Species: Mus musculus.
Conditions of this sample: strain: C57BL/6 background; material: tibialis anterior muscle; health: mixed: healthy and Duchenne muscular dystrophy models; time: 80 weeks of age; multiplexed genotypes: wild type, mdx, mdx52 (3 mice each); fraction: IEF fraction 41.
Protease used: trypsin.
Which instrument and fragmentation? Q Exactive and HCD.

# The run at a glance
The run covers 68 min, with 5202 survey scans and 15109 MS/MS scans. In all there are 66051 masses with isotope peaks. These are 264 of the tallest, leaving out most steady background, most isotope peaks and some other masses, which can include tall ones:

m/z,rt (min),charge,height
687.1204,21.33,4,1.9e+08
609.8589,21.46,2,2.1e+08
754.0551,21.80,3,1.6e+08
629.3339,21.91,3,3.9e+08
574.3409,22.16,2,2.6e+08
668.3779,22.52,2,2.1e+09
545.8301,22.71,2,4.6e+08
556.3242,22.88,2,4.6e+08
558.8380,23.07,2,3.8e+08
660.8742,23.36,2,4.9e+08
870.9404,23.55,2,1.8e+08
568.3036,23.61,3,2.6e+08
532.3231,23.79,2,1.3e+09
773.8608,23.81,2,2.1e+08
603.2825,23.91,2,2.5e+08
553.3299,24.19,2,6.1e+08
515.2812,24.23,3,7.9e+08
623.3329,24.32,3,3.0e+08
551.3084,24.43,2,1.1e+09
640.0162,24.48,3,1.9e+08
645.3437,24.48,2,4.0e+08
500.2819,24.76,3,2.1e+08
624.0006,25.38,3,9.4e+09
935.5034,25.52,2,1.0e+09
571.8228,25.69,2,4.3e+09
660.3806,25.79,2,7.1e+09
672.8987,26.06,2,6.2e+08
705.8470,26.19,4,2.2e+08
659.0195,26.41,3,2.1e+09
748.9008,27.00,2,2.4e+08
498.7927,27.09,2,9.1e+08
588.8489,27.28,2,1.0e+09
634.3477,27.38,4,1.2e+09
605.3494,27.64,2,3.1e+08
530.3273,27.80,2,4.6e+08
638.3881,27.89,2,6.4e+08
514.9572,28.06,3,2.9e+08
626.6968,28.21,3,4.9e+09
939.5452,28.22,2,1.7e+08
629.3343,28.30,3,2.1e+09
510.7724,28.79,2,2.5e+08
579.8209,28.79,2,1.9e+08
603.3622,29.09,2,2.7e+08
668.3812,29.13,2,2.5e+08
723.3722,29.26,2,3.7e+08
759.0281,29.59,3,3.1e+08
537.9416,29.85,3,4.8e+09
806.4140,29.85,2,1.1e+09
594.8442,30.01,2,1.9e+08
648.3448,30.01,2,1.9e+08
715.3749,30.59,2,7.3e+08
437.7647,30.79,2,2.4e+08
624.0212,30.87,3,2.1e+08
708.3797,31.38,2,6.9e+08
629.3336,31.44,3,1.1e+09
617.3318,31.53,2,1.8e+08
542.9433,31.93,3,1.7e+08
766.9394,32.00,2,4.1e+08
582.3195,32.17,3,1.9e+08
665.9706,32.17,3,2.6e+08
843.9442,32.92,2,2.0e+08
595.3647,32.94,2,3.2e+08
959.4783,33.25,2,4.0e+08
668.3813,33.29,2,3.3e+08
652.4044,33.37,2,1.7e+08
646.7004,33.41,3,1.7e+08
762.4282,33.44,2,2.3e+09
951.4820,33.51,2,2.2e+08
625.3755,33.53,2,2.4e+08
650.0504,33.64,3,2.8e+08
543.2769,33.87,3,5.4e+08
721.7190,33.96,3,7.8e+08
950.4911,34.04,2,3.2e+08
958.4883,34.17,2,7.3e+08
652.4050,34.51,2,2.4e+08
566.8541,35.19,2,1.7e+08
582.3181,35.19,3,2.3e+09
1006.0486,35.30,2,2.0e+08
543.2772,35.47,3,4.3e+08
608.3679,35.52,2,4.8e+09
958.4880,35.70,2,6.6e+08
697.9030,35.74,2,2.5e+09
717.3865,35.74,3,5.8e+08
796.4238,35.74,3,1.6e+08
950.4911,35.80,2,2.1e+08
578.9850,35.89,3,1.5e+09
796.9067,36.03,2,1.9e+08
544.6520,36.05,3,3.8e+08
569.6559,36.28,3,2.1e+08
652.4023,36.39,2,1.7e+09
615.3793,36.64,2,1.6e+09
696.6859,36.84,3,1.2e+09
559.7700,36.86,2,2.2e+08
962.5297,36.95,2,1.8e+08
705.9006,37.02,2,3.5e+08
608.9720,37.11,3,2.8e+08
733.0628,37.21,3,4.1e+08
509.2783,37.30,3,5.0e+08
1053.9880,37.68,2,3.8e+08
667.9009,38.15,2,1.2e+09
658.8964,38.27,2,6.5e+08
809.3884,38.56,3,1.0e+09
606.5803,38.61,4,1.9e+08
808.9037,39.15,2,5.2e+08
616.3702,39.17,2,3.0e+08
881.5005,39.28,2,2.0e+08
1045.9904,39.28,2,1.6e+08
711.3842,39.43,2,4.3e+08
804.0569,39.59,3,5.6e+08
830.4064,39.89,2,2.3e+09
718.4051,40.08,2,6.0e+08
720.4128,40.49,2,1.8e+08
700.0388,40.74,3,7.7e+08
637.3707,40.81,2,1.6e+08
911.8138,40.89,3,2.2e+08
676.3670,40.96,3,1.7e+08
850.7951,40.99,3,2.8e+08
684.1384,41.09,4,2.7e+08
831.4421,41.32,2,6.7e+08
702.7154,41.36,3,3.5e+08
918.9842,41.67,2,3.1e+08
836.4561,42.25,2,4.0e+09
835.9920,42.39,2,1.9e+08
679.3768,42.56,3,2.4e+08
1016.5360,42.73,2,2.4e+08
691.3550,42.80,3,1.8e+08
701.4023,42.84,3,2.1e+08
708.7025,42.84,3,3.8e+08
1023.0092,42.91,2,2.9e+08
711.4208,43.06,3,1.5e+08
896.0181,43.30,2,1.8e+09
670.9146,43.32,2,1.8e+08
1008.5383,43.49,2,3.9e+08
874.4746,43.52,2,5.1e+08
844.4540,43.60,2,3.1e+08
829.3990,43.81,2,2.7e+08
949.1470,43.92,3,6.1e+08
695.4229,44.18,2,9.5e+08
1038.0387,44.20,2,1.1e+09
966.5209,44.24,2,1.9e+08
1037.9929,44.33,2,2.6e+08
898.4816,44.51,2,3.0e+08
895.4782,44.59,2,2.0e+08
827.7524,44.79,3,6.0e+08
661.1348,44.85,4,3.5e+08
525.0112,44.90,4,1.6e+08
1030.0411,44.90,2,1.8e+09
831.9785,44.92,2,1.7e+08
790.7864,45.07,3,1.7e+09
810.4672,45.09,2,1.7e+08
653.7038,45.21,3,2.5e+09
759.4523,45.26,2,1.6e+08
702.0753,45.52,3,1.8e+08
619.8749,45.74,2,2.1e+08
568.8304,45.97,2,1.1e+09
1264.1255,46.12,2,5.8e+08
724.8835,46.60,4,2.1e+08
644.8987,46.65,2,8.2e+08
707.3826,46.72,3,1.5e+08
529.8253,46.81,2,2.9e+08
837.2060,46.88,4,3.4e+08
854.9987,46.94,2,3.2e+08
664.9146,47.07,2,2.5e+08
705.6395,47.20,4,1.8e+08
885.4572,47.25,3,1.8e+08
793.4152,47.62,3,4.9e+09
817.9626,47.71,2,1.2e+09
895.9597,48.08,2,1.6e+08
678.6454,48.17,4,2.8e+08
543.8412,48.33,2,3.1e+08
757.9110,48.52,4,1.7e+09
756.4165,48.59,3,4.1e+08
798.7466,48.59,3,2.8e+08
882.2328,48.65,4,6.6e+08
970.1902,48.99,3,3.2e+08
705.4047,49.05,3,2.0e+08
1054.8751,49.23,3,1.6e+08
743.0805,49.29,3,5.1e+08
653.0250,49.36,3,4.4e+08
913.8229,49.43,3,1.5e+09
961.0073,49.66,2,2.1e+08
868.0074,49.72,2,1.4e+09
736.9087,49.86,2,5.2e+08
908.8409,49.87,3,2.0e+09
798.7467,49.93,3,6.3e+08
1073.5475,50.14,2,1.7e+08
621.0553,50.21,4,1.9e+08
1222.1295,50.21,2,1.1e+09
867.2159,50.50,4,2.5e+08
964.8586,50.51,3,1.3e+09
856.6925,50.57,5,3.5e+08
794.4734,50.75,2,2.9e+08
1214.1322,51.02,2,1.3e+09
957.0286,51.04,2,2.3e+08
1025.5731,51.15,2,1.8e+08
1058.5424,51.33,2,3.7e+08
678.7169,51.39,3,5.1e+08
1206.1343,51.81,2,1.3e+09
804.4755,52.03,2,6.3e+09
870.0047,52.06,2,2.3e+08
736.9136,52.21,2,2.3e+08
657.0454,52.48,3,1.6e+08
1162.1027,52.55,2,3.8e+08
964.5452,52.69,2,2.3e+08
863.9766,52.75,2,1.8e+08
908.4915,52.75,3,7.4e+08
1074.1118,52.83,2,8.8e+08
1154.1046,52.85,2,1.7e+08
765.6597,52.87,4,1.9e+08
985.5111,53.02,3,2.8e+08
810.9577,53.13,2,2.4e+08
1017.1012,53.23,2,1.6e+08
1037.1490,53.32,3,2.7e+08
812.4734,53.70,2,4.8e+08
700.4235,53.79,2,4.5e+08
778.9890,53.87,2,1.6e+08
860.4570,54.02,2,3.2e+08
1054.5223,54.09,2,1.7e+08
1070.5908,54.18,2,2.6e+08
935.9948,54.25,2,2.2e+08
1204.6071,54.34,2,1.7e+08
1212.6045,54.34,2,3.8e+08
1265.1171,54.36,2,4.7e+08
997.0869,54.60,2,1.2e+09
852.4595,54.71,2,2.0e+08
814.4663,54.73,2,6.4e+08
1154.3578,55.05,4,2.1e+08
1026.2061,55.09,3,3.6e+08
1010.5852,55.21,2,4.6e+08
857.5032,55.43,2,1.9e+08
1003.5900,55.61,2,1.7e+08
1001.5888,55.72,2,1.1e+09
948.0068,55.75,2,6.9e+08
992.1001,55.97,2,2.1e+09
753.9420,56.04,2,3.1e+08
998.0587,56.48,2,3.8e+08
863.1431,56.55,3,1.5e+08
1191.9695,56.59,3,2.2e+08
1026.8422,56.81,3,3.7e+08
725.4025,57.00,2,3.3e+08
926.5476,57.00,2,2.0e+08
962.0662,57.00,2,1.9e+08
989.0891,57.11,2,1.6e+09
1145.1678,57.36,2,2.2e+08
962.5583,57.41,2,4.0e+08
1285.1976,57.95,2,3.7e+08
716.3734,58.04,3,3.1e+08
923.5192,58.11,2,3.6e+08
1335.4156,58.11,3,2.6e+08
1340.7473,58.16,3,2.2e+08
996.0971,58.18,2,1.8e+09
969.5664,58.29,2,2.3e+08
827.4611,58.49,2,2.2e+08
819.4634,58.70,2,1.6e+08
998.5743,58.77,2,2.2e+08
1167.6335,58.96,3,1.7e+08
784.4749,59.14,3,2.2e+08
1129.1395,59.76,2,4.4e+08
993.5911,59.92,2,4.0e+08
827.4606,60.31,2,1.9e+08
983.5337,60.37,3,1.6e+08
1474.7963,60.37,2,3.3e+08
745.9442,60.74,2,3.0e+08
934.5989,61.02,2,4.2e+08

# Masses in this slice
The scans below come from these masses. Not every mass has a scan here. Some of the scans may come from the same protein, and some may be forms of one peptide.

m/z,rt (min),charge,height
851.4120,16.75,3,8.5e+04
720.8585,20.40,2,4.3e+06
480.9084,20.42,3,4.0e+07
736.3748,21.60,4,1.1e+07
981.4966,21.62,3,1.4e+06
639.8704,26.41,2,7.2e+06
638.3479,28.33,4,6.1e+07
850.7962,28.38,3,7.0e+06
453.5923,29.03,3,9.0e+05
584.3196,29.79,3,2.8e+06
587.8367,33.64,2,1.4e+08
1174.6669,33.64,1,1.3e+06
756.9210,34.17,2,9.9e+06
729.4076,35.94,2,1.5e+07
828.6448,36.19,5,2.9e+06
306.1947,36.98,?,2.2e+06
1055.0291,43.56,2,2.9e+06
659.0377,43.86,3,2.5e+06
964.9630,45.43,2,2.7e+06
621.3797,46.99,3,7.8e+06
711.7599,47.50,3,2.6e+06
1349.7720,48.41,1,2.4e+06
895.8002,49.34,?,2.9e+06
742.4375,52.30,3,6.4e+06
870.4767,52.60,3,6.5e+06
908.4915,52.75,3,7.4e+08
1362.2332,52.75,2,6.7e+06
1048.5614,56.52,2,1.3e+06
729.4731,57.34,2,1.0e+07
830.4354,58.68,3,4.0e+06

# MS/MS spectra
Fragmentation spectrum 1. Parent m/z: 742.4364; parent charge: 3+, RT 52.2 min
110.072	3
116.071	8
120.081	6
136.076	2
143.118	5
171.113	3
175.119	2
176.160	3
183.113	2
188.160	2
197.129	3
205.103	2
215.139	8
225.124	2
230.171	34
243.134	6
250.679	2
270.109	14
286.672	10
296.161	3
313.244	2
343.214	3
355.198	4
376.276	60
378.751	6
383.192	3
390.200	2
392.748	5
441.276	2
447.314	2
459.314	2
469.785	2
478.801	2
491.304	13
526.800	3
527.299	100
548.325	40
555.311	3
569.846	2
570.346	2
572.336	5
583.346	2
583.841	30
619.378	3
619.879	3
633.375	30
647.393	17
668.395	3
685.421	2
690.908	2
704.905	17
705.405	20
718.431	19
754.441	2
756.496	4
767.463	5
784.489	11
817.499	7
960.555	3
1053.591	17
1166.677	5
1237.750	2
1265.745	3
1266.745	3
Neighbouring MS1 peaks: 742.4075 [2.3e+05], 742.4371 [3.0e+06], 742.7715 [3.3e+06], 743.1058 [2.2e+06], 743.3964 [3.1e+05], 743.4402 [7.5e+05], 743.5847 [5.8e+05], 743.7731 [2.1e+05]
Proposed sequence: [TMT6plex]-ARDIVPGDIVE[Methyl]VAVGDK[TMT6plex] (prob. 90%)
Labelled peaks: internal VA-CO at 143.118, internal VA at 171.113, internal VP at 197.129, internal VE[Methyl]-CO at 215.139, internal VE[Methyl]-H2O at 225.124, intact tag at 230.171, internal VE[Methyl] at 243.134, internal PGD at 270.109, b3++ at 286.672, b4++ at 343.214, y1 at 376.276, internal PGDI at 383.192, b5++ at 392.748, b6++ at 441.276, b7++ at 469.785, y2 at 491.304, b8++ at 527.299, y3 at 548.325, b3-NH3 at 555.311, b3 at 572.336, b9++ at 583.841, b10++ at 633.375, y4 at 647.393, b4-NH3 at 668.395, b4 at 685.421, b11++ at 704.905, b11++ iso1 at 705.405, y5 at 718.431, b12++ at 754.441, a5 at 756.496, b5-NH3 at 767.463, b5 at 784.489, y6 at 817.499, y7 at 960.555, b8 at 1053.591, b9 at 1166.677, a10 at 1237.750, b10 at 1265.745, b10 iso1 at 1266.745

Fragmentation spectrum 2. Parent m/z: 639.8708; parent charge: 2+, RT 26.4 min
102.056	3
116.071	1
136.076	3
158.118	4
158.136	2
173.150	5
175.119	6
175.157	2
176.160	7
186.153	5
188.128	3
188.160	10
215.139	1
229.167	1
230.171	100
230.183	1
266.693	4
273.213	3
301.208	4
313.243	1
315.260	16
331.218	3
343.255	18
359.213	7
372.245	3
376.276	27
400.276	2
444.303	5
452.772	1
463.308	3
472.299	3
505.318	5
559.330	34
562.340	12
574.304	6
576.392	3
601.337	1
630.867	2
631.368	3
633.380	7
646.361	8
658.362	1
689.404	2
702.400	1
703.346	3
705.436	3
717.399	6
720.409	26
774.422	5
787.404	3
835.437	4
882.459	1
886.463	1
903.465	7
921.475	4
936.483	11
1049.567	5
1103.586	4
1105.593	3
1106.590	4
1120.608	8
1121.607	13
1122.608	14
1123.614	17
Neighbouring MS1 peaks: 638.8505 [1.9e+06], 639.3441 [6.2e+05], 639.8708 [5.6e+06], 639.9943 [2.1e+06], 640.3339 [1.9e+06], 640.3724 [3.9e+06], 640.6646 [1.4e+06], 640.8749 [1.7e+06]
Proposed sequence: [TMT6plex]-LTDSAGEK[TMT6plex] (prob. 99%)
Labelled peaks: imm E at 102.056, intact tag at 230.171, a1 at 315.260, b1 at 343.255, y1 at 376.276, b2 at 444.303, y2 at 505.318, b3 at 559.330, y3 at 562.340, parent-H2O++ at 630.867, y4 at 633.380, b4 at 646.361, a5 at 689.404, y5-H2O at 702.400, b5 at 717.399, y5 at 720.409, b6 at 774.422, y6 at 835.437, b7 at 903.465, y7 at 936.483

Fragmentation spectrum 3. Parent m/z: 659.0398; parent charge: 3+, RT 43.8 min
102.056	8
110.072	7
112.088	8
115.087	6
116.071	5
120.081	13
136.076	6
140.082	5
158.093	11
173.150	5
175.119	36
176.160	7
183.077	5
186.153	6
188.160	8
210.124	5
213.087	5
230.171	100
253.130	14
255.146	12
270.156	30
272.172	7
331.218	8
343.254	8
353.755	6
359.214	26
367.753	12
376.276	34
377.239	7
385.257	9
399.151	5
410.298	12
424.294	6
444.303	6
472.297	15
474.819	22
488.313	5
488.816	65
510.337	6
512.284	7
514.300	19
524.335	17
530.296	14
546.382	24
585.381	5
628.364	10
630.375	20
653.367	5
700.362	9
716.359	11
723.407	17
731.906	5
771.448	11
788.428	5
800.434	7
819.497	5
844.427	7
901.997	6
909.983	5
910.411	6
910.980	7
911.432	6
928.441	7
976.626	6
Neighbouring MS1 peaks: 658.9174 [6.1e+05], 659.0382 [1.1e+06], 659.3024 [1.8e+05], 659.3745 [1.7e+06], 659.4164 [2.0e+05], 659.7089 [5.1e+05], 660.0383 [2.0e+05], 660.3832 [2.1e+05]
Proposed sequence: no reliable match

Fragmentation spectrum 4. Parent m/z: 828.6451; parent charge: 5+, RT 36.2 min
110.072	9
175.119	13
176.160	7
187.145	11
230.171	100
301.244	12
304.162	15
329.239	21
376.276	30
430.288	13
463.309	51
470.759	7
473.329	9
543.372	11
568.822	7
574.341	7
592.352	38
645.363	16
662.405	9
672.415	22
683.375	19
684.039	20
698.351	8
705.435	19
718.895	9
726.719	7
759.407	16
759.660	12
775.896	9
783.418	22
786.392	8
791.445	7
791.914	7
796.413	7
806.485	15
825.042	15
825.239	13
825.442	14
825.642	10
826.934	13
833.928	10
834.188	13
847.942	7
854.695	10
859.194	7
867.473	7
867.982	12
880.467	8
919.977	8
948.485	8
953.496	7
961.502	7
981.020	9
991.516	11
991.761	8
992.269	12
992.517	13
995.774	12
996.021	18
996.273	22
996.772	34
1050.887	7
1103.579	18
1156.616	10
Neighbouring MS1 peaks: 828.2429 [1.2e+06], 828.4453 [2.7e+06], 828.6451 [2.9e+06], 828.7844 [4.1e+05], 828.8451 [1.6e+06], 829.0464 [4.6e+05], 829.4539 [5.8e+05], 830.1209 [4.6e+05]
Proposed sequence: [TMT6plex]-VTLETNTDC[Carbamidomethyl]LK[TMT6plex]PEEDRNK[TMT6plex]ENQETLESK[TMT6plex] selected as M+2 (prob. 95%)
Labelled peaks: intact tag at 230.171, a1 at 301.244, b1 at 329.239, y1 at 376.276, b2 at 430.288, y2 at 463.309, b3 at 543.372, y3-H2O at 574.341, y3 at 592.352, y12+++ at 645.363, b4 at 672.415, y4 at 705.435, y14+++ at 726.719, y5 at 806.485, b11++ at 867.473, b11++ iso1 at 867.982, b8 at 1103.579

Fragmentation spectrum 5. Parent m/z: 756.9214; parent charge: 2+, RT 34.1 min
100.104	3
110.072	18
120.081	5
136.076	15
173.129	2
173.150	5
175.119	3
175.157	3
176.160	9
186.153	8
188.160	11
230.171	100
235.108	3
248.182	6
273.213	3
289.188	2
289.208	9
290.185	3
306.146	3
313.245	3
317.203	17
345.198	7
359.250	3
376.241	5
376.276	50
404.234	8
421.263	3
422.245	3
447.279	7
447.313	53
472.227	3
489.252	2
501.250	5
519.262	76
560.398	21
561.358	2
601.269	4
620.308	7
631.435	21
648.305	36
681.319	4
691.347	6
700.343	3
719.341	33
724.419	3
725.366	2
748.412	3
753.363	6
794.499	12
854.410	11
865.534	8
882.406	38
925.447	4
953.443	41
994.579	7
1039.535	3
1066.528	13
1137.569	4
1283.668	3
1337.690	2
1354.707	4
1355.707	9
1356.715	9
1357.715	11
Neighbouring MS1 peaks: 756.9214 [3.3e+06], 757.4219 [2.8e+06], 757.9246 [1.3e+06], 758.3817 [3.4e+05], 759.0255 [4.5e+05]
Proposed sequence: [TMT6plex]-SSDEAYAIAK[TMT6plex] (prob. 99%)
Labelled peaks: imm Y at 136.076, intact tag at 230.171, internal AY at 235.108, a1 at 289.208, internal AYA at 306.146, b1 at 317.203, y1-NH3 at 359.250, a2 at 376.241, y1 at 376.276, b2 at 404.234, y2 at 447.313, b3-H2O at 501.250, b3 at 519.262, y3 at 560.398, a4 at 620.308, y4 at 631.435, b4 at 648.305, a5 at 691.347, b5 at 719.341, parent-NH3++ at 748.412, y5 at 794.499, a6 at 854.410, y6 at 865.534, b6 at 882.406, a7 at 925.447, b7 at 953.443, y7 at 994.579, b8 at 1066.528, b9 at 1137.569

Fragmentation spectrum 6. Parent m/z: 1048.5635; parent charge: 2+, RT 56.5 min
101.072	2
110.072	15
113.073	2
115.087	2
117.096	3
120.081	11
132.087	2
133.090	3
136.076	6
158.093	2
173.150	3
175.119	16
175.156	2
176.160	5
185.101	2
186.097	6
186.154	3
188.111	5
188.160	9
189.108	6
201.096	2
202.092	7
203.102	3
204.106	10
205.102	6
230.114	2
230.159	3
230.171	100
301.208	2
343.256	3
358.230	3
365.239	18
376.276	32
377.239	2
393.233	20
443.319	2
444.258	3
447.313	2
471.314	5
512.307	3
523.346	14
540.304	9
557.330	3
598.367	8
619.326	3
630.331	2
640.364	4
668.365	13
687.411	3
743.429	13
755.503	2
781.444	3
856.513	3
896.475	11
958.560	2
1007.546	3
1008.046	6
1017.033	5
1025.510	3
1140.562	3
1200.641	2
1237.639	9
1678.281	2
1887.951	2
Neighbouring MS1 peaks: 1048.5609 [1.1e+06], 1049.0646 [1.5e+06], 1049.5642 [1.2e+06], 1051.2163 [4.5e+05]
Proposed sequence: [TMT6plex]-YFQLDENTIGYFK[TMT6plex] (prob. 99%)
Labelled peaks: imm Q at 101.072, imm F at 120.081, imm Y at 136.076, intact tag at 230.171, a1 at 365.239, y1 at 376.276, b1 at 393.233, a2 at 512.307, y2 at 523.346, b2 at 540.304, a3 at 640.364, b3 at 668.365, y4 at 743.429, b4 at 781.444, y5 at 856.513, b5 at 896.475, b6 at 1025.510, y8 at 1200.641

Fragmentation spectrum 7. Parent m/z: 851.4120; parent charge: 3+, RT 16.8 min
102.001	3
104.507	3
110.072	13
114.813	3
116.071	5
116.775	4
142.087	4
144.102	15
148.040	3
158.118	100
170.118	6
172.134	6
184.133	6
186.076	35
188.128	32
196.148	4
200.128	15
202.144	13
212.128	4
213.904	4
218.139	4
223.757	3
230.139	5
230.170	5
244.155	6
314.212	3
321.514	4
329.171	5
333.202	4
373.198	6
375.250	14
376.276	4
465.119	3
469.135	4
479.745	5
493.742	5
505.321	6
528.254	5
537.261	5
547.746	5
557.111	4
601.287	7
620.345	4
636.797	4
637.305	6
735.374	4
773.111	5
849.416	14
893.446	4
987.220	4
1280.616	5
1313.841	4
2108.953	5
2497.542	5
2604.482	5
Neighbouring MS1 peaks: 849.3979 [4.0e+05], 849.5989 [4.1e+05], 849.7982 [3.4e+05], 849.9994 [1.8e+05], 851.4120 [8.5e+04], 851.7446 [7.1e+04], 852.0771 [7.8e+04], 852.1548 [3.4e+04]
Proposed sequence: [TMT6plex]-TETSSNHSQASSVNGTDDEK[TMT6plex] (prob. 99%)
Labelled peaks: imm H at 110.072, intact tag at 230.170, y2-H2O++ at 244.155, y1 at 376.276, b7++ at 493.742, y2 at 505.321, b8-H2O++ at 528.254, b8++ at 537.261, b9++ at 601.287, y3 at 620.345, b5 at 735.374, b6 at 849.416, y6 at 893.446, y10 at 1280.616

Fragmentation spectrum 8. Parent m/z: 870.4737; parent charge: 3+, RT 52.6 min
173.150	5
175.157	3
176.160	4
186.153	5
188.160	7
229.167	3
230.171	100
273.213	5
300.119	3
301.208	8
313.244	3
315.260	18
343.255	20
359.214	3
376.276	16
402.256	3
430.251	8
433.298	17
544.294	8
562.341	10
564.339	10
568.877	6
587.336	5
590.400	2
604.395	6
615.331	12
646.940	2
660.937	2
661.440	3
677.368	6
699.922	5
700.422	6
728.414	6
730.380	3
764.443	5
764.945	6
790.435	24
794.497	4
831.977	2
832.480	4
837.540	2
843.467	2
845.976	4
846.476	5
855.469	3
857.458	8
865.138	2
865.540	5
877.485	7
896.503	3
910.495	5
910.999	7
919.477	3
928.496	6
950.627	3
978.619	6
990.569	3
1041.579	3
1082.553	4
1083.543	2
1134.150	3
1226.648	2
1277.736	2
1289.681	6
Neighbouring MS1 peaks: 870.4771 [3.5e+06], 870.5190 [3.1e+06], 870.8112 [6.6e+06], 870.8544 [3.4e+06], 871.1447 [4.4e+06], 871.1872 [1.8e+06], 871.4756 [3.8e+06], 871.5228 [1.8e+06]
Proposed sequence: [TMT6plex]-AENAIEALK[TMT6plex]EYEPEMGK[TMT6plex] (prob. 99%)
Labelled peaks: intact tag at 230.171, a1 at 273.213, b1 at 301.208, y1 at 376.276, a2 at 402.256, b2 at 430.251, y2 at 433.298, b3 at 544.294, y3 at 564.339, a4 at 587.336, b4 at 615.331, b9++ at 699.922, a5 at 700.422, b5 at 728.414, b10++ at 764.443, b10++ iso1 at 764.945, y5 at 790.435, b11++ at 845.976, b11++ iso1 at 846.476, b6 at 857.458, b12++ at 910.495, b12++ iso1 at 910.999, y6 at 919.477, b7 at 928.496, b8 at 1041.579

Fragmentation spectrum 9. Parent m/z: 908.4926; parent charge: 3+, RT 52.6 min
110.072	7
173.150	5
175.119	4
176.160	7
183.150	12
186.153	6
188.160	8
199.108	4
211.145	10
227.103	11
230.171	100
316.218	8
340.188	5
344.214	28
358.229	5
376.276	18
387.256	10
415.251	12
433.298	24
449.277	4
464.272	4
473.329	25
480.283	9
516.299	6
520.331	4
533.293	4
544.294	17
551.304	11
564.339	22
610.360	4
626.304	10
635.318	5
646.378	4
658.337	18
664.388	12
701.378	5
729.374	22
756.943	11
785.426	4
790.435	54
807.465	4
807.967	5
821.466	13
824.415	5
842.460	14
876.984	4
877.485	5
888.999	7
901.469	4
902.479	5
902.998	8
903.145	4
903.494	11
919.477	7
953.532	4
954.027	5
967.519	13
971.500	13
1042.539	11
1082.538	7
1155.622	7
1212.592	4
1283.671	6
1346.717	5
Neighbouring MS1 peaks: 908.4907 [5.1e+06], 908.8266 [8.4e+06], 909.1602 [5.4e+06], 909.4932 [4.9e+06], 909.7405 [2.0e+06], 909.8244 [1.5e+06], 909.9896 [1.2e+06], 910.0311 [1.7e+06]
Compared with scan 8, this peptide measures about 114.06 Da heavier. Shared peaks include that scan's y1, y2, y3, y5 and y6. Moved by the same mass: scan 8's b2 to 544.294 (b3 here), b3 to 658.337 (b4 here), b4 to 729.374 (b5 here), b5 to 842.460 (b6 here), b6 to 971.500 (b7 here).
Proposed sequence: [TMT6plex]-NAENAIEALK[TMT6plex]EYEPEMGK[TMT6plex] (prob. 99%)
Labelled peaks: internal EP-CO at 199.108, internal EP at 227.103, intact tag at 230.171, a1 at 316.218, b1 at 344.214, y1 at 376.276, a2 at 387.256, b2 at 415.251, y2 at 433.298, a3 at 516.299, b3 at 544.294, y3 at 564.339, b4 at 658.337, a5 at 701.378, b5 at 729.374, b10++ at 756.943, y5 at 790.435, b11++ at 821.466, b6 at 842.460, y11++ at 876.984, y11++ iso1 at 877.485, y6-H2O at 901.469, parent-H2O+++ at 902.479, b12++ at 902.998, b12++ iso1 at 903.494, y6 at 919.477, b13++ at 967.519, b7 at 971.500, b8 at 1042.539, y7 at 1082.538, b9 at 1155.622

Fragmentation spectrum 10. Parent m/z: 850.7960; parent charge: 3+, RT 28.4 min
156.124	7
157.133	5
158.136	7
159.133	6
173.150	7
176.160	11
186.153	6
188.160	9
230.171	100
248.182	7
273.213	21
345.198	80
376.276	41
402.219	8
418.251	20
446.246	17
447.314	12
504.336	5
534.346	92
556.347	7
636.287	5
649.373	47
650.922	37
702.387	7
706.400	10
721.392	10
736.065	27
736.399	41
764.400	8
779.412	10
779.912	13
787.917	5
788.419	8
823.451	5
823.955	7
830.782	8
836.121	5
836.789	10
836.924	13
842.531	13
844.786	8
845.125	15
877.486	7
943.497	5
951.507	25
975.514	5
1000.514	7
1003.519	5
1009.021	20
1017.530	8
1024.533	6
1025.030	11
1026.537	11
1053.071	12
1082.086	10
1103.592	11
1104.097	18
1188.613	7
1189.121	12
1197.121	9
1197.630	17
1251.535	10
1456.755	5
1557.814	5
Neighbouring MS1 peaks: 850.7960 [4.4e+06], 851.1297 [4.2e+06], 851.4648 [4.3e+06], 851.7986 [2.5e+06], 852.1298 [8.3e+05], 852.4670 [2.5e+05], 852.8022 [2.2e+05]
Proposed sequence: [TMT6plex]-DTPPK[TMT6plex]REEM[Dioxidation]VLDDSAK[TMT6plex] (prob. 90%)
Labelled peaks: intact tag at 230.171, b1 at 345.198, y1 at 376.276, a2 at 418.251, b2 at 446.246, y2 at 447.314, y3 at 534.346, y4 at 649.373, y14+++ at 702.387, b8++ at 706.400, y15+++ at 736.065, y15+++ iso1 at 736.399, y5 at 764.400, b9-NH3++ at 779.412, b9-NH3++ iso1 at 779.912, b9++ at 787.917, b9++ iso1 at 788.419, parent-H2O+++ at 844.786, parent-NH3+++ at 845.125, y6 at 877.486, b12++ at 951.507, b13-NH3++ at 1000.514, b13++ at 1009.021, y14++ at 1053.071, y15++ at 1103.592, y15++ iso1 at 1104.097, b9-NH3 at 1557.814

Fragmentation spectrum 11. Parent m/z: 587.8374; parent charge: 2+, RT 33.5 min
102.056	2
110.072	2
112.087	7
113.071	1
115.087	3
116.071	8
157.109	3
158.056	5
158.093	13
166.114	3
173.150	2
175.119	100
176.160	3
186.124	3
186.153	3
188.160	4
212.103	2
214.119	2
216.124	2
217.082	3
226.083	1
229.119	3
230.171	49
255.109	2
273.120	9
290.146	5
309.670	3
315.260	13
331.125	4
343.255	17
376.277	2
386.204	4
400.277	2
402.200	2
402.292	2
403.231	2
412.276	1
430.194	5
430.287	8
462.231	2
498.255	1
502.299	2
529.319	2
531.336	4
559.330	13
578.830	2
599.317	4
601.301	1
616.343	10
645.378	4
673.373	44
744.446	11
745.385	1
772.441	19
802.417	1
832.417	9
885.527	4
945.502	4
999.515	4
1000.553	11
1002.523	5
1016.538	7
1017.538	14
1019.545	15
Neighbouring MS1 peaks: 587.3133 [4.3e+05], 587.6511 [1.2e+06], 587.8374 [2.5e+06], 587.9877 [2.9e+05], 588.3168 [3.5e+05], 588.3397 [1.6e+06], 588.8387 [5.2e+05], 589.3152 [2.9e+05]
Proposed sequence: [TMT6plex]-LSENVIDR (prob. 99%)
Labelled peaks: imm E at 102.056, imm R-NH3 at 112.087, y1-H2O at 157.109, y1-NH3 at 158.093, y1 at 175.119, internal NV-CO at 186.124, internal NV at 214.119, internal SE at 217.082, internal ID at 229.119, intact tag at 230.171, y2-NH3 at 273.120, y2 at 290.146, a1 at 315.260, internal SEN at 331.125, b1 at 343.255, y3-NH3 at 386.204, a2 at 402.292, y3 at 403.231, b2-H2O at 412.276, internal SENV at 430.194, b2 at 430.287, y4 at 502.299, a3 at 531.336, b3 at 559.330, parent-H2O++ at 578.830, y5-NH3 at 599.317, y5 at 616.343, a4 at 645.378, b4 at 673.373, a5 at 744.446, y6 at 745.385, b5 at 772.441, y7 at 832.417, b6 at 885.527, b7 at 1000.553

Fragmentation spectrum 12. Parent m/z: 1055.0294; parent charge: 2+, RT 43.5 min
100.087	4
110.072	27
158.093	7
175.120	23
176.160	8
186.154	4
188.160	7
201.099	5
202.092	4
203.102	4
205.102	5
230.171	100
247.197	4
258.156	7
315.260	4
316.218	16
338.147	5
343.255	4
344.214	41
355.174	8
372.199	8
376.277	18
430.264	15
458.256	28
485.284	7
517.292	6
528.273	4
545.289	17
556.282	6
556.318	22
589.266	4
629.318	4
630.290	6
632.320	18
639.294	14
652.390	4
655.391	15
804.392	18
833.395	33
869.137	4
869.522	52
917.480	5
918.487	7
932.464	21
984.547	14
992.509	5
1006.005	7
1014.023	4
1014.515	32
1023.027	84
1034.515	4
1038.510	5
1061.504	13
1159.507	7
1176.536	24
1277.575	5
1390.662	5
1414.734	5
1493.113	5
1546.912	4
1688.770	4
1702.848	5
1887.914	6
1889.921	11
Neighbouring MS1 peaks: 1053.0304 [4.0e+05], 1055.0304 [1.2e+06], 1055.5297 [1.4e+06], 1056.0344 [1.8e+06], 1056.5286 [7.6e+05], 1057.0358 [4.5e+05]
Proposed sequence: [TMT6plex]-NNSSSNVEDTIVALNM[Oxidation]R (prob. 99%)
Labelled peaks: y1-NH3 at 158.093, y1 at 175.120, intact tag at 230.171, y2-CH4SO at 258.156, a1 at 316.218, b1 at 344.214, y3-CH4SO at 372.199, a2 at 430.264, b2 at 458.256, y4-CH4SO at 485.284, a3 at 517.292, b3 at 545.289, y5-CH4SO at 556.318, b4 at 632.320, y6-CH4SO at 655.391, b6 at 833.395, y8-CH4SO at 869.522, b7 at 932.464, y9-CH4SO at 984.547, parent-CH4SO++ at 1023.027, b8 at 1061.504, b9-NH3 at 1159.507, b9 at 1176.536, b10 at 1277.575, b11 at 1390.662

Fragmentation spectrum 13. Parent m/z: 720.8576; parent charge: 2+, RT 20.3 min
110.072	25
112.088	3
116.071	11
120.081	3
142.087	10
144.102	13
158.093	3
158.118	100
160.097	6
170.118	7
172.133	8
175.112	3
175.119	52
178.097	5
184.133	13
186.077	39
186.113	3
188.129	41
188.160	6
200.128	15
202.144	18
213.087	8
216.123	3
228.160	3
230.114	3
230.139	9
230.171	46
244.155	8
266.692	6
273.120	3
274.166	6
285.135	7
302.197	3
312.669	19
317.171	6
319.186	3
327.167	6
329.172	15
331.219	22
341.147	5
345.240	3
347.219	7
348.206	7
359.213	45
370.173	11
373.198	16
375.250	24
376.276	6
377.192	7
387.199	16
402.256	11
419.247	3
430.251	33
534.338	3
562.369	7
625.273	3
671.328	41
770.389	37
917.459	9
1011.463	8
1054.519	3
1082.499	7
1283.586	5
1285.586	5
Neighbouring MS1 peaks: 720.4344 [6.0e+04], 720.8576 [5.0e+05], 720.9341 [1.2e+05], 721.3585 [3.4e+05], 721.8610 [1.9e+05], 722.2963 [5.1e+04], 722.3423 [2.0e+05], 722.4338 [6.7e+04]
Proposed sequence: [TMT6plex]-EAPQDFHPDR (prob. 99%)
Labelled peaks: imm H at 110.072, imm R-NH3 at 112.088, imm F at 120.081, y1-NH3 at 158.093, y1 at 175.119, intact tag at 230.171, y2-NH3 at 273.120, a1 at 331.219, internal PQD at 341.147, b1 at 359.213, y3-NH3 at 370.173, y3 at 387.199, a2 at 402.256, b2 at 430.251, internal PQDFH at 625.273, y5 at 671.328, b5 at 770.389, b6 at 917.459, y8 at 1011.463, b7 at 1054.519, y9 at 1082.499

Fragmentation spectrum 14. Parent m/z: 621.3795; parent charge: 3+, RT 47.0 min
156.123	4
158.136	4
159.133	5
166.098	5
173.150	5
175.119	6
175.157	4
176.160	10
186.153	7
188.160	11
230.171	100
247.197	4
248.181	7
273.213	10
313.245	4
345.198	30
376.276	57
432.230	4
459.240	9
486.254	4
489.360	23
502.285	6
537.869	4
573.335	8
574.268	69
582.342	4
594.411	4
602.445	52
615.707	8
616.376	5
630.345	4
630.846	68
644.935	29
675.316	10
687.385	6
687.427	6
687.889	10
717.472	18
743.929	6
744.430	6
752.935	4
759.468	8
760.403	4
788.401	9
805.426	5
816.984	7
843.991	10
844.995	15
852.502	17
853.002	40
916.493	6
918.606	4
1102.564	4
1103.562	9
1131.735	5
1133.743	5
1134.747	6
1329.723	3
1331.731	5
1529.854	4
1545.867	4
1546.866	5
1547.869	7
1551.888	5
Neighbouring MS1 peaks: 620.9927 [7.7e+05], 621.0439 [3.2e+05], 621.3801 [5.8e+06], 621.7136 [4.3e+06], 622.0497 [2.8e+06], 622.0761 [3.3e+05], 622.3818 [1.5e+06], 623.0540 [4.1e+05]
Proposed sequence: [TMT6plex]-DNDTLK[TMT6plex]DLLK[TMT6plex] (prob. 99%)
Labelled peaks: intact tag at 230.171, b1 at 345.198, y1 at 376.276, b2 at 459.240, y2 at 489.360, y5++ at 537.869, b6++ at 573.335, b3 at 574.268, y6++ at 594.411, y3 at 602.445, parent-NH3+++ at 615.707, b7++ at 630.846, y7++ at 644.935, b4 at 675.316, b8++ at 687.385, internal DTLK[TMT6plex] at 687.427, b8++ iso1 at 687.889, y4 at 717.472, b9++ at 743.929, b9++ iso1 at 744.430, y9++ at 759.468, a5 at 760.403, b5 at 788.401

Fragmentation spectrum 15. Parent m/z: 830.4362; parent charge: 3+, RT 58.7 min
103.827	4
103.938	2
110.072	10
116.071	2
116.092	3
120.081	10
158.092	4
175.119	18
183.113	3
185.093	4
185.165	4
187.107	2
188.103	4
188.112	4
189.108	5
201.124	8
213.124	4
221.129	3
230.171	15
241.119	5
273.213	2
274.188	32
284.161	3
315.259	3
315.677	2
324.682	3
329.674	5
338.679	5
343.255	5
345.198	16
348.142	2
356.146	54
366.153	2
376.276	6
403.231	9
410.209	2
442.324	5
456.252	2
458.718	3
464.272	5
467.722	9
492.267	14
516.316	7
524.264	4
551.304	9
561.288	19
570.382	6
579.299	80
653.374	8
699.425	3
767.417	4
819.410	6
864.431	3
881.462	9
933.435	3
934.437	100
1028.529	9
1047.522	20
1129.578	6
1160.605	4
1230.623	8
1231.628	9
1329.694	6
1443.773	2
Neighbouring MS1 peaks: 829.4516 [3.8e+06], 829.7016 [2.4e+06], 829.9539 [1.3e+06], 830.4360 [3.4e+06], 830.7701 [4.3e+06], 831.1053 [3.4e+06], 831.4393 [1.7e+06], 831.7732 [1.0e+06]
Proposed sequence: [TMT6plex]-DFSPE[Methyl]DIIVTTFNNHIEVR (prob. 90%)
Labelled peaks: imm H at 110.072, imm F at 120.081, y1-NH3 at 158.092, y1 at 175.119, internal VT-H2O at 183.113, internal SP at 185.093, internal VT at 201.124, internal PE[Methyl]-CO at 213.124, intact tag at 230.171, internal PE[Methyl] at 241.119, y2 at 274.188, b1 at 345.198, internal PE[Methyl]D at 356.146, internal NNH at 366.153, y3 at 403.231, a2 at 464.272, b2 at 492.267, y4 at 516.316, a3 at 551.304, b3-H2O at 561.288, b3 at 579.299, y5 at 653.374, y6 at 767.417, b5 at 819.410, y7-NH3 at 864.431, y7 at 881.462, b6 at 934.437, y8 at 1028.529, b7 at 1047.522, y9 at 1129.578, b8 at 1160.605, y10 at 1230.623, y10 iso1 at 1231.628, y11 at 1329.694

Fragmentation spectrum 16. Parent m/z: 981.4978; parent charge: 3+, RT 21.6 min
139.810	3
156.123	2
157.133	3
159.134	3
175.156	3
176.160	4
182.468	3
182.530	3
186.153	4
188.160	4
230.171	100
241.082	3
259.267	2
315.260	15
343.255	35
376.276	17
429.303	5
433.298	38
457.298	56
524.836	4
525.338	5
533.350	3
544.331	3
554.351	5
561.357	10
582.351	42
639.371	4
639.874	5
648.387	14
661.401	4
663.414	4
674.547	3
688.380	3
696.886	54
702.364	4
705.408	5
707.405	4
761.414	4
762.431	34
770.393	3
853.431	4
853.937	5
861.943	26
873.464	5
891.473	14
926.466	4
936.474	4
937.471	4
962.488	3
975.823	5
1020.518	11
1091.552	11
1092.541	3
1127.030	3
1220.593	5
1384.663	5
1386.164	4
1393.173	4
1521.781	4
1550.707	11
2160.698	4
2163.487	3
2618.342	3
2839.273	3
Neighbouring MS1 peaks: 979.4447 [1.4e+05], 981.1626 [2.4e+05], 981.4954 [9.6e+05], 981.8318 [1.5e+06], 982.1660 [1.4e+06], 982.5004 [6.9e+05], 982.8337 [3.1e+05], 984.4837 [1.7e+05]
Proposed sequence: [TMT6plex]-LNPHK[TMT6plex]DNDGASDEAEEGGSQGK[TMT6plex] (prob. 99%)
Labelled peaks: intact tag at 230.171, a1 at 315.260, b1 at 343.255, y1 at 376.276, a2 at 429.303, y2 at 433.298, b2 at 457.298, b5++ at 524.836, b5++ iso1 at 525.338, y3-NH3 at 544.331, b3 at 554.351, y3 at 561.357, b6++ at 582.351, b7++ at 639.371, b7++ iso1 at 639.874, y4 at 648.387, y5-NH3 at 688.380, b8++ at 696.886, internal K[TMT6plex]DND at 702.364, y5 at 705.408, internal PHK[TMT6plex]D at 707.405, y6 at 762.431, b12-NH3++ at 853.431, b12-NH3++ iso1 at 853.937, b12++ at 861.943, y7-H2O at 873.464, y7 at 891.473, b13++ at 926.466, internal PHK[TMT6plex]DND at 936.474, internal PHK[TMT6plex]DND iso1 at 937.471, parent-NH3+++ at 975.823, y8 at 1020.518, y9 at 1091.552, y10 at 1220.593, y14 at 1550.707

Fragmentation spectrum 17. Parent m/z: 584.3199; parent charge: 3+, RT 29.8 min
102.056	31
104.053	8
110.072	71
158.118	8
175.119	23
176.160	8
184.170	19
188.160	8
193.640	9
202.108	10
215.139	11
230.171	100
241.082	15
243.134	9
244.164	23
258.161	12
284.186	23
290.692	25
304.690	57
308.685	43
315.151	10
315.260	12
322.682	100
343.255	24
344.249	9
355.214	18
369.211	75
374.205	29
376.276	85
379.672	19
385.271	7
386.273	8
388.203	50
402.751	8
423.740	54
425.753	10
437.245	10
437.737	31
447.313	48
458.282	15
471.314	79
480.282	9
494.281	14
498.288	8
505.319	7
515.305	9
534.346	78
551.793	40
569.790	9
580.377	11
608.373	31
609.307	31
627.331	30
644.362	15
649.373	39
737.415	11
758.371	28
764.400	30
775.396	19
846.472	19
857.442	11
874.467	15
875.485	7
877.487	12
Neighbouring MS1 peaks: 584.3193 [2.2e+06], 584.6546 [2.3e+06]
Compared with scan 10, this peptide measures about 799.43 Da lighter. Shared peaks include that scan's y1, y2, y3, y4, y5 and y6. Shifted by that mass, divided by the ion's charge: that scan's b9++ to 388.203 (b4++ here), b12++ to 551.793 (b7++ here), b13++ to 609.307 (b8++ here).
Proposed sequence: [TMT6plex]-REEMVLDDSAK[TMT6plex] (prob. 99%)
Labelled peaks: imm E at 102.056, imm M at 104.053, b1++ at 193.640, intact tag at 230.171, b2++ at 258.161, b3++ at 322.682, y1 at 376.276, b1 at 386.273, b4++ at 388.203, b5++ at 437.737, y2 at 447.313, b6++ at 494.281, b2-NH3 at 498.288, y3 at 534.346, b7++ at 551.793, b8++ at 609.307, b3-NH3 at 627.331, b3 at 644.362, y4 at 649.373, b4-NH3 at 758.371, y5 at 764.400, b4 at 775.396, a5 at 846.472, b5-NH3 at 857.442, b5 at 874.467, y6 at 877.487

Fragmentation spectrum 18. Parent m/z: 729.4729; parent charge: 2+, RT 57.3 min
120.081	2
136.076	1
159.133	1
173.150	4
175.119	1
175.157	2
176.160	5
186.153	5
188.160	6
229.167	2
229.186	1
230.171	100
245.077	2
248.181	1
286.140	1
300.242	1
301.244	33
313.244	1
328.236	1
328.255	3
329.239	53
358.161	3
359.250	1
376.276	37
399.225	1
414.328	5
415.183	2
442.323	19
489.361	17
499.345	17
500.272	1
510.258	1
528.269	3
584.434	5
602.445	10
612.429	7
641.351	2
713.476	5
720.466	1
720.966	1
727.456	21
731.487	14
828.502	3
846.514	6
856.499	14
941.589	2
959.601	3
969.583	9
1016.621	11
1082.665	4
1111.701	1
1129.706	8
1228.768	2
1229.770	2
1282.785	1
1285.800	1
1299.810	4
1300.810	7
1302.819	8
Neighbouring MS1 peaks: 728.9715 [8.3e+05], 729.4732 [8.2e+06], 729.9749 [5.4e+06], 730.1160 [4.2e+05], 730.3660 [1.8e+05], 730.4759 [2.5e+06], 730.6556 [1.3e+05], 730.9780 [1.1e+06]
Proposed sequence: [TMT6plex]-VIGLDELLK[TMT6plex] (prob. 99%)
Labelled peaks: intact tag at 230.171, internal DE at 245.077, internal GLD at 286.140, a1 at 301.244, b1 at 329.239, internal LDE at 358.161, y1-NH3 at 359.250, y1 at 376.276, internal IGLD at 399.225, a2 at 414.328, internal GLDE at 415.183, b2 at 442.323, y2 at 489.361, b3 at 499.345, y3-H2O at 584.434, y3 at 602.445, b4 at 612.429, y4-H2O at 713.476, parent-H2O++ at 720.466, parent-H2O++ iso1 at 720.966, b5 at 727.456, y4 at 731.487, y5-H2O at 828.502, y5 at 846.514, b6 at 856.499, y6-H2O at 941.589, y6 at 959.601, b7 at 969.583, y7 at 1016.621, b8 at 1082.665, y8-H2O at 1111.701, y8 at 1129.706

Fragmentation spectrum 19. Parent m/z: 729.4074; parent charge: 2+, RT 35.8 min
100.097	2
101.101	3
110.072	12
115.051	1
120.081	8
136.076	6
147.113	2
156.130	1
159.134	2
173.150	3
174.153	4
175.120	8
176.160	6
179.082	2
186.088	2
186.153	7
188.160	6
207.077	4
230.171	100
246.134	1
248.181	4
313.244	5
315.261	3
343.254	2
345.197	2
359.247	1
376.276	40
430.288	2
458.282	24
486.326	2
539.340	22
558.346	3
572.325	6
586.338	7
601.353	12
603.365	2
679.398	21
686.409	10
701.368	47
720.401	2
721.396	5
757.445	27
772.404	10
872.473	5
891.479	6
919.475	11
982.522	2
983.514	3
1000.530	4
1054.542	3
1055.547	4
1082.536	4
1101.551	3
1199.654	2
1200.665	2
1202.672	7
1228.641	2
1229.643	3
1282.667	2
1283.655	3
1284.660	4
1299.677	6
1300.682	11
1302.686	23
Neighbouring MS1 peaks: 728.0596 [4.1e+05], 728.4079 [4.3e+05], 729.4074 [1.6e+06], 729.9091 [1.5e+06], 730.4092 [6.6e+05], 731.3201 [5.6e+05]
Proposed sequence: [TMT6plex]-K[Succinyl]QDAFYK[TMT6plex] (prob. 90%)
Labelled peaks: imm F at 120.081, imm Y at 136.076, intact tag at 230.171, y1-NH3 at 359.247, y1 at 376.276, a1 at 430.288, b1 at 458.282, y2 at 539.340, a2 at 558.346, b2 at 586.338, y3 at 686.409, b3 at 701.368, parent-H2O++ at 720.401, y4 at 757.445, b4 at 772.404, y5 at 872.473, a5 at 891.479, b5 at 919.475, y6-H2O at 982.522, y6-NH3 at 983.514, y6 at 1000.530, a6 at 1054.542, a6 iso1 at 1055.547, b6 at 1082.536

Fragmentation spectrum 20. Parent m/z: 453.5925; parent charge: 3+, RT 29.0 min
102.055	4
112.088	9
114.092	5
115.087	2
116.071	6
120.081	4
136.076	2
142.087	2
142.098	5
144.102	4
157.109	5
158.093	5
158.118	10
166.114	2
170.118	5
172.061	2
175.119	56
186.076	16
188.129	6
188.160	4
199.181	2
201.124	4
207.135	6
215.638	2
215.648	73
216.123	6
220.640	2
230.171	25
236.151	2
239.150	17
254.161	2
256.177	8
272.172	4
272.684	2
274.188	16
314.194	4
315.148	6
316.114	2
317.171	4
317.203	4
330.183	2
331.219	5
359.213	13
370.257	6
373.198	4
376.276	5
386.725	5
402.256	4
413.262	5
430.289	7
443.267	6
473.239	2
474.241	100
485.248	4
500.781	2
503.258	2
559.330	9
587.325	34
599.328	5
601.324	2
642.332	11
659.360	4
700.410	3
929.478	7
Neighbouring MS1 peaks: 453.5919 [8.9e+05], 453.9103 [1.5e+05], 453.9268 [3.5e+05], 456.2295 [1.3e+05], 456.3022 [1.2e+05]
Proposed sequence: [TMT6plex]-EDILGGDVRR (prob. 99%)
Labelled peaks: imm E at 102.055, imm R-NH3 at 112.088, y1-H2O at 157.109, y1-NH3 at 158.093, y2++ at 166.114, y1 at 175.119, y3-NH3++ at 207.135, y3++ at 215.648, intact tag at 230.171, internal VR at 256.177, y2-NH3 at 314.194, y6++ at 330.183, y2 at 331.219, b1 at 359.213, y7++ at 386.725, y3-NH3 at 413.262, y3 at 430.289, y8++ at 443.267, b2 at 474.241, y9++ at 500.781, a3 at 559.330, b3 at 587.325, y6-NH3 at 642.332, y6 at 659.360, b4 at 700.410, b7 at 929.478

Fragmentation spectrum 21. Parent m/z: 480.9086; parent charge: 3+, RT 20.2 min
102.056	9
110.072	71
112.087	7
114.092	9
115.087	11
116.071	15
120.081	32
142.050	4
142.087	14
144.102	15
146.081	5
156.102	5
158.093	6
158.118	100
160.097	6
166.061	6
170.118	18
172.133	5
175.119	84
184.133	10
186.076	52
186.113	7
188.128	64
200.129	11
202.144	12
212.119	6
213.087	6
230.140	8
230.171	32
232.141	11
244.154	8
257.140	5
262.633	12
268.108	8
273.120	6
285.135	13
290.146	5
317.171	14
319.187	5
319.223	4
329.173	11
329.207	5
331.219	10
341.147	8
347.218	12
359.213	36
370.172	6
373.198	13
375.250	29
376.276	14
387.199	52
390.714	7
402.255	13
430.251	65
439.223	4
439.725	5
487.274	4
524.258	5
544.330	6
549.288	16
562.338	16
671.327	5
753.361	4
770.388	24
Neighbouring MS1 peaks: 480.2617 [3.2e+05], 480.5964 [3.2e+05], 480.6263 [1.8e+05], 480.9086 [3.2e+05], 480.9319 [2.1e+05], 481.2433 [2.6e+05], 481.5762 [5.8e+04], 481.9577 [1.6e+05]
The same neutral mass as scan 13, at another charge and at about the same time. Shared peaks include scan 13's b1, b2, b5, y1, y3 and y5.
Proposed sequence: [TMT6plex]-EAPQDFHPDR (prob. 99%)
Labelled peaks: imm E at 102.056, imm H at 110.072, imm R-NH3 at 112.087, imm F at 120.081, y1-NH3 at 158.093, y1 at 175.119, intact tag at 230.171, y4++ at 262.633, y2-NH3 at 273.120, y2 at 290.146, a1 at 331.219, internal PQD at 341.147, b1 at 359.213, y3-NH3 at 370.172, y3 at 387.199, a2 at 402.255, b2 at 430.251, y4 at 524.258, y5 at 671.327, b5-NH3 at 753.361, b5 at 770.388

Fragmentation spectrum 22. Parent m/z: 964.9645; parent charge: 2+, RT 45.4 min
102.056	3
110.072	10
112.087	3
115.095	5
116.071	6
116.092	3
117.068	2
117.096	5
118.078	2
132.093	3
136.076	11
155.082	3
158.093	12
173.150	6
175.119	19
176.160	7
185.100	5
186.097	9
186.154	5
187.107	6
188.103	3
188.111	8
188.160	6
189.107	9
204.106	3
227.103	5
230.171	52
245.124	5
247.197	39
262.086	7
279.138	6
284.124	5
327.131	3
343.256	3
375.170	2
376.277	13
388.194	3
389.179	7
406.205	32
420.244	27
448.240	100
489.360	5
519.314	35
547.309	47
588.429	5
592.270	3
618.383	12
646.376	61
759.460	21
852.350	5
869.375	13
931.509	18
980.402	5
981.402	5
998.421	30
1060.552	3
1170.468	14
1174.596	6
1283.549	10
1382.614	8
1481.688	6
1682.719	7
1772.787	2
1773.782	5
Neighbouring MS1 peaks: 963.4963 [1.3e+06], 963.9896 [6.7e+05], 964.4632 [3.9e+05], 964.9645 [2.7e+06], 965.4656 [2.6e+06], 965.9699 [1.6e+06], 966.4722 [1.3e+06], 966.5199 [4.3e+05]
Proposed sequence: [TMT6plex]-W[Dioxidation]VVIGDENYGEGSSR (prob. 90%)
Labelled peaks: imm E at 102.056, imm R-NH3 at 112.087, imm Y at 136.076, y1-NH3 at 158.093, y1 at 175.119, intact tag at 230.171, y2-NH3 at 245.124, y4-H2O at 388.194, y4-NH3 at 389.179, y4 at 406.205, a1 at 420.244, b1 at 448.240, a2 at 519.314, b2 at 547.309, y6 at 592.270, a3 at 618.383, b3 at 646.376, b4 at 759.460, y8-NH3 at 852.350, y8 at 869.375, b6 at 931.509, y9-H2O at 980.402, y9-H2O iso1 at 981.402, y9 at 998.421, b7 at 1060.552, y11 at 1170.468, b8 at 1174.596, y12 at 1283.549, y13 at 1382.614, y14 at 1481.688

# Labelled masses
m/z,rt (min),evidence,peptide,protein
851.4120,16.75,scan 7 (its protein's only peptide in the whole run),[TMT6plex]-TETSSNHSQASSVNGTDDEK[TMT6plex],Homer2 (or a close relative) (rests on one peptide)
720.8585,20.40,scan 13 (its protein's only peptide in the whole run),[TMT6plex]-EAPQDFHPDR,Flna (rests on one peptide)
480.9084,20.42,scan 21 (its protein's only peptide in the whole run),[TMT6plex]-EAPQDFHPDR,Flna (rests on one peptide)
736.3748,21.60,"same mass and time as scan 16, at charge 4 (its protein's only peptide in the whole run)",[TMT6plex]-LNPHK[TMT6plex]DNDGASDEAEEGGSQGK[TMT6plex],Ppm1b (rests on one peptide)
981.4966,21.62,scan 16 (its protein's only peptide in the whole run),[TMT6plex]-LNPHK[TMT6plex]DNDGASDEAEEGGSQGK[TMT6plex],Ppm1b (rests on one peptide)
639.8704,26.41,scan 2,[TMT6plex]-LTDSAGEK[TMT6plex],Ubxn6
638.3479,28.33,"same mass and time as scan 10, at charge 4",[TMT6plex]-DTPPK[TMT6plex]REEM[Dioxidation]VLDDSAK[TMT6plex],Atp2a1
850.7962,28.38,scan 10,[TMT6plex]-DTPPK[TMT6plex]REEM[Dioxidation]VLDDSAK[TMT6plex],Atp2a1
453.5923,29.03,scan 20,[TMT6plex]-EDILGGDVRR,Xirp2
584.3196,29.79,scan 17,[TMT6plex]-REEMVLDDSAK[TMT6plex],Atp2a1
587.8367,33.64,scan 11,[TMT6plex]-LSENVIDR,Chchd3
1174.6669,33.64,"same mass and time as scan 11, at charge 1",[TMT6plex]-LSENVIDR,Chchd3
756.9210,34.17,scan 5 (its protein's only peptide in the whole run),[TMT6plex]-SSDEAYAIAK[TMT6plex],Sucla2 (rests on one peptide)
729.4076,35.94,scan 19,[TMT6plex]-K[Succinyl]QDAFYK[TMT6plex],Chchd3
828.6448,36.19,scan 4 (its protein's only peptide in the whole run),[TMT6plex]-VTLETNTDC[Carbamidomethyl]LK[TMT6plex]PEEDRNK[TMT6plex]ENQETLESK[TMT6plex] selected as M+2,Slk (rests on one peptide)
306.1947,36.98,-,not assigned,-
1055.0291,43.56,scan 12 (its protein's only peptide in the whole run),[TMT6plex]-NNSSSNVEDTIVALNM[Oxidation]R,Nup98 (rests on one peptide)
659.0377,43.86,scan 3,not assigned,-
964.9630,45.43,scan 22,[TMT6plex]-W[Dioxidation]VVIGDENYGEGSSR,Aco2
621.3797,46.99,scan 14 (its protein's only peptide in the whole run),[TMT6plex]-DNDTLK[TMT6plex]DLLK[TMT6plex],Gorasp2 (rests on one peptide)
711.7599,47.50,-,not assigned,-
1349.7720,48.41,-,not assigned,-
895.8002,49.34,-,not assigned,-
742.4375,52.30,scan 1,[TMT6plex]-ARDIVPGDIVE[Methyl]VAVGDK[TMT6plex],Atp2a1 (or a close relative)
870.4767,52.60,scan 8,[TMT6plex]-AENAIEALK[TMT6plex]EYEPEMGK[TMT6plex],Atp2a1 (or a close relative)
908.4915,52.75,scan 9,[TMT6plex]-NAENAIEALK[TMT6plex]EYEPEMGK[TMT6plex],Atp2a1 (or a close relative)
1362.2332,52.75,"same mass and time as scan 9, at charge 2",[TMT6plex]-NAENAIEALK[TMT6plex]EYEPEMGK[TMT6plex],Atp2a1 (or a close relative)
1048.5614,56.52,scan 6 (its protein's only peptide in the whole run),[TMT6plex]-YFQLDENTIGYFK[TMT6plex],Plekha1 (rests on one peptide)
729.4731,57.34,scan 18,[TMT6plex]-VIGLDELLK[TMT6plex],Atp2a1
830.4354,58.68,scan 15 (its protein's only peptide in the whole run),[TMT6plex]-DFSPE[Methyl]DIIVTTFNNHIEVR,Hspb7 (rests on one peptide)

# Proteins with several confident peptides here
- Scans 1, 8, 9, 10, 17 and 18: 6 peptides of Sarcoplasmic/endoplasmic reticulum calcium ATPase 1 (Atp2a1, Q8R429). These scans cover residues 111-128, 142-158, 568-583 and 977-985 of its 994 residues. 3 of the peptides could also come from a close relative.
- Scans 11 and 19: 2 peptides of MICOS complex subunit Mic19 (Chchd3, Q9CRB9). These scans cover residues 28-35 and 136-142 of its 227 residues.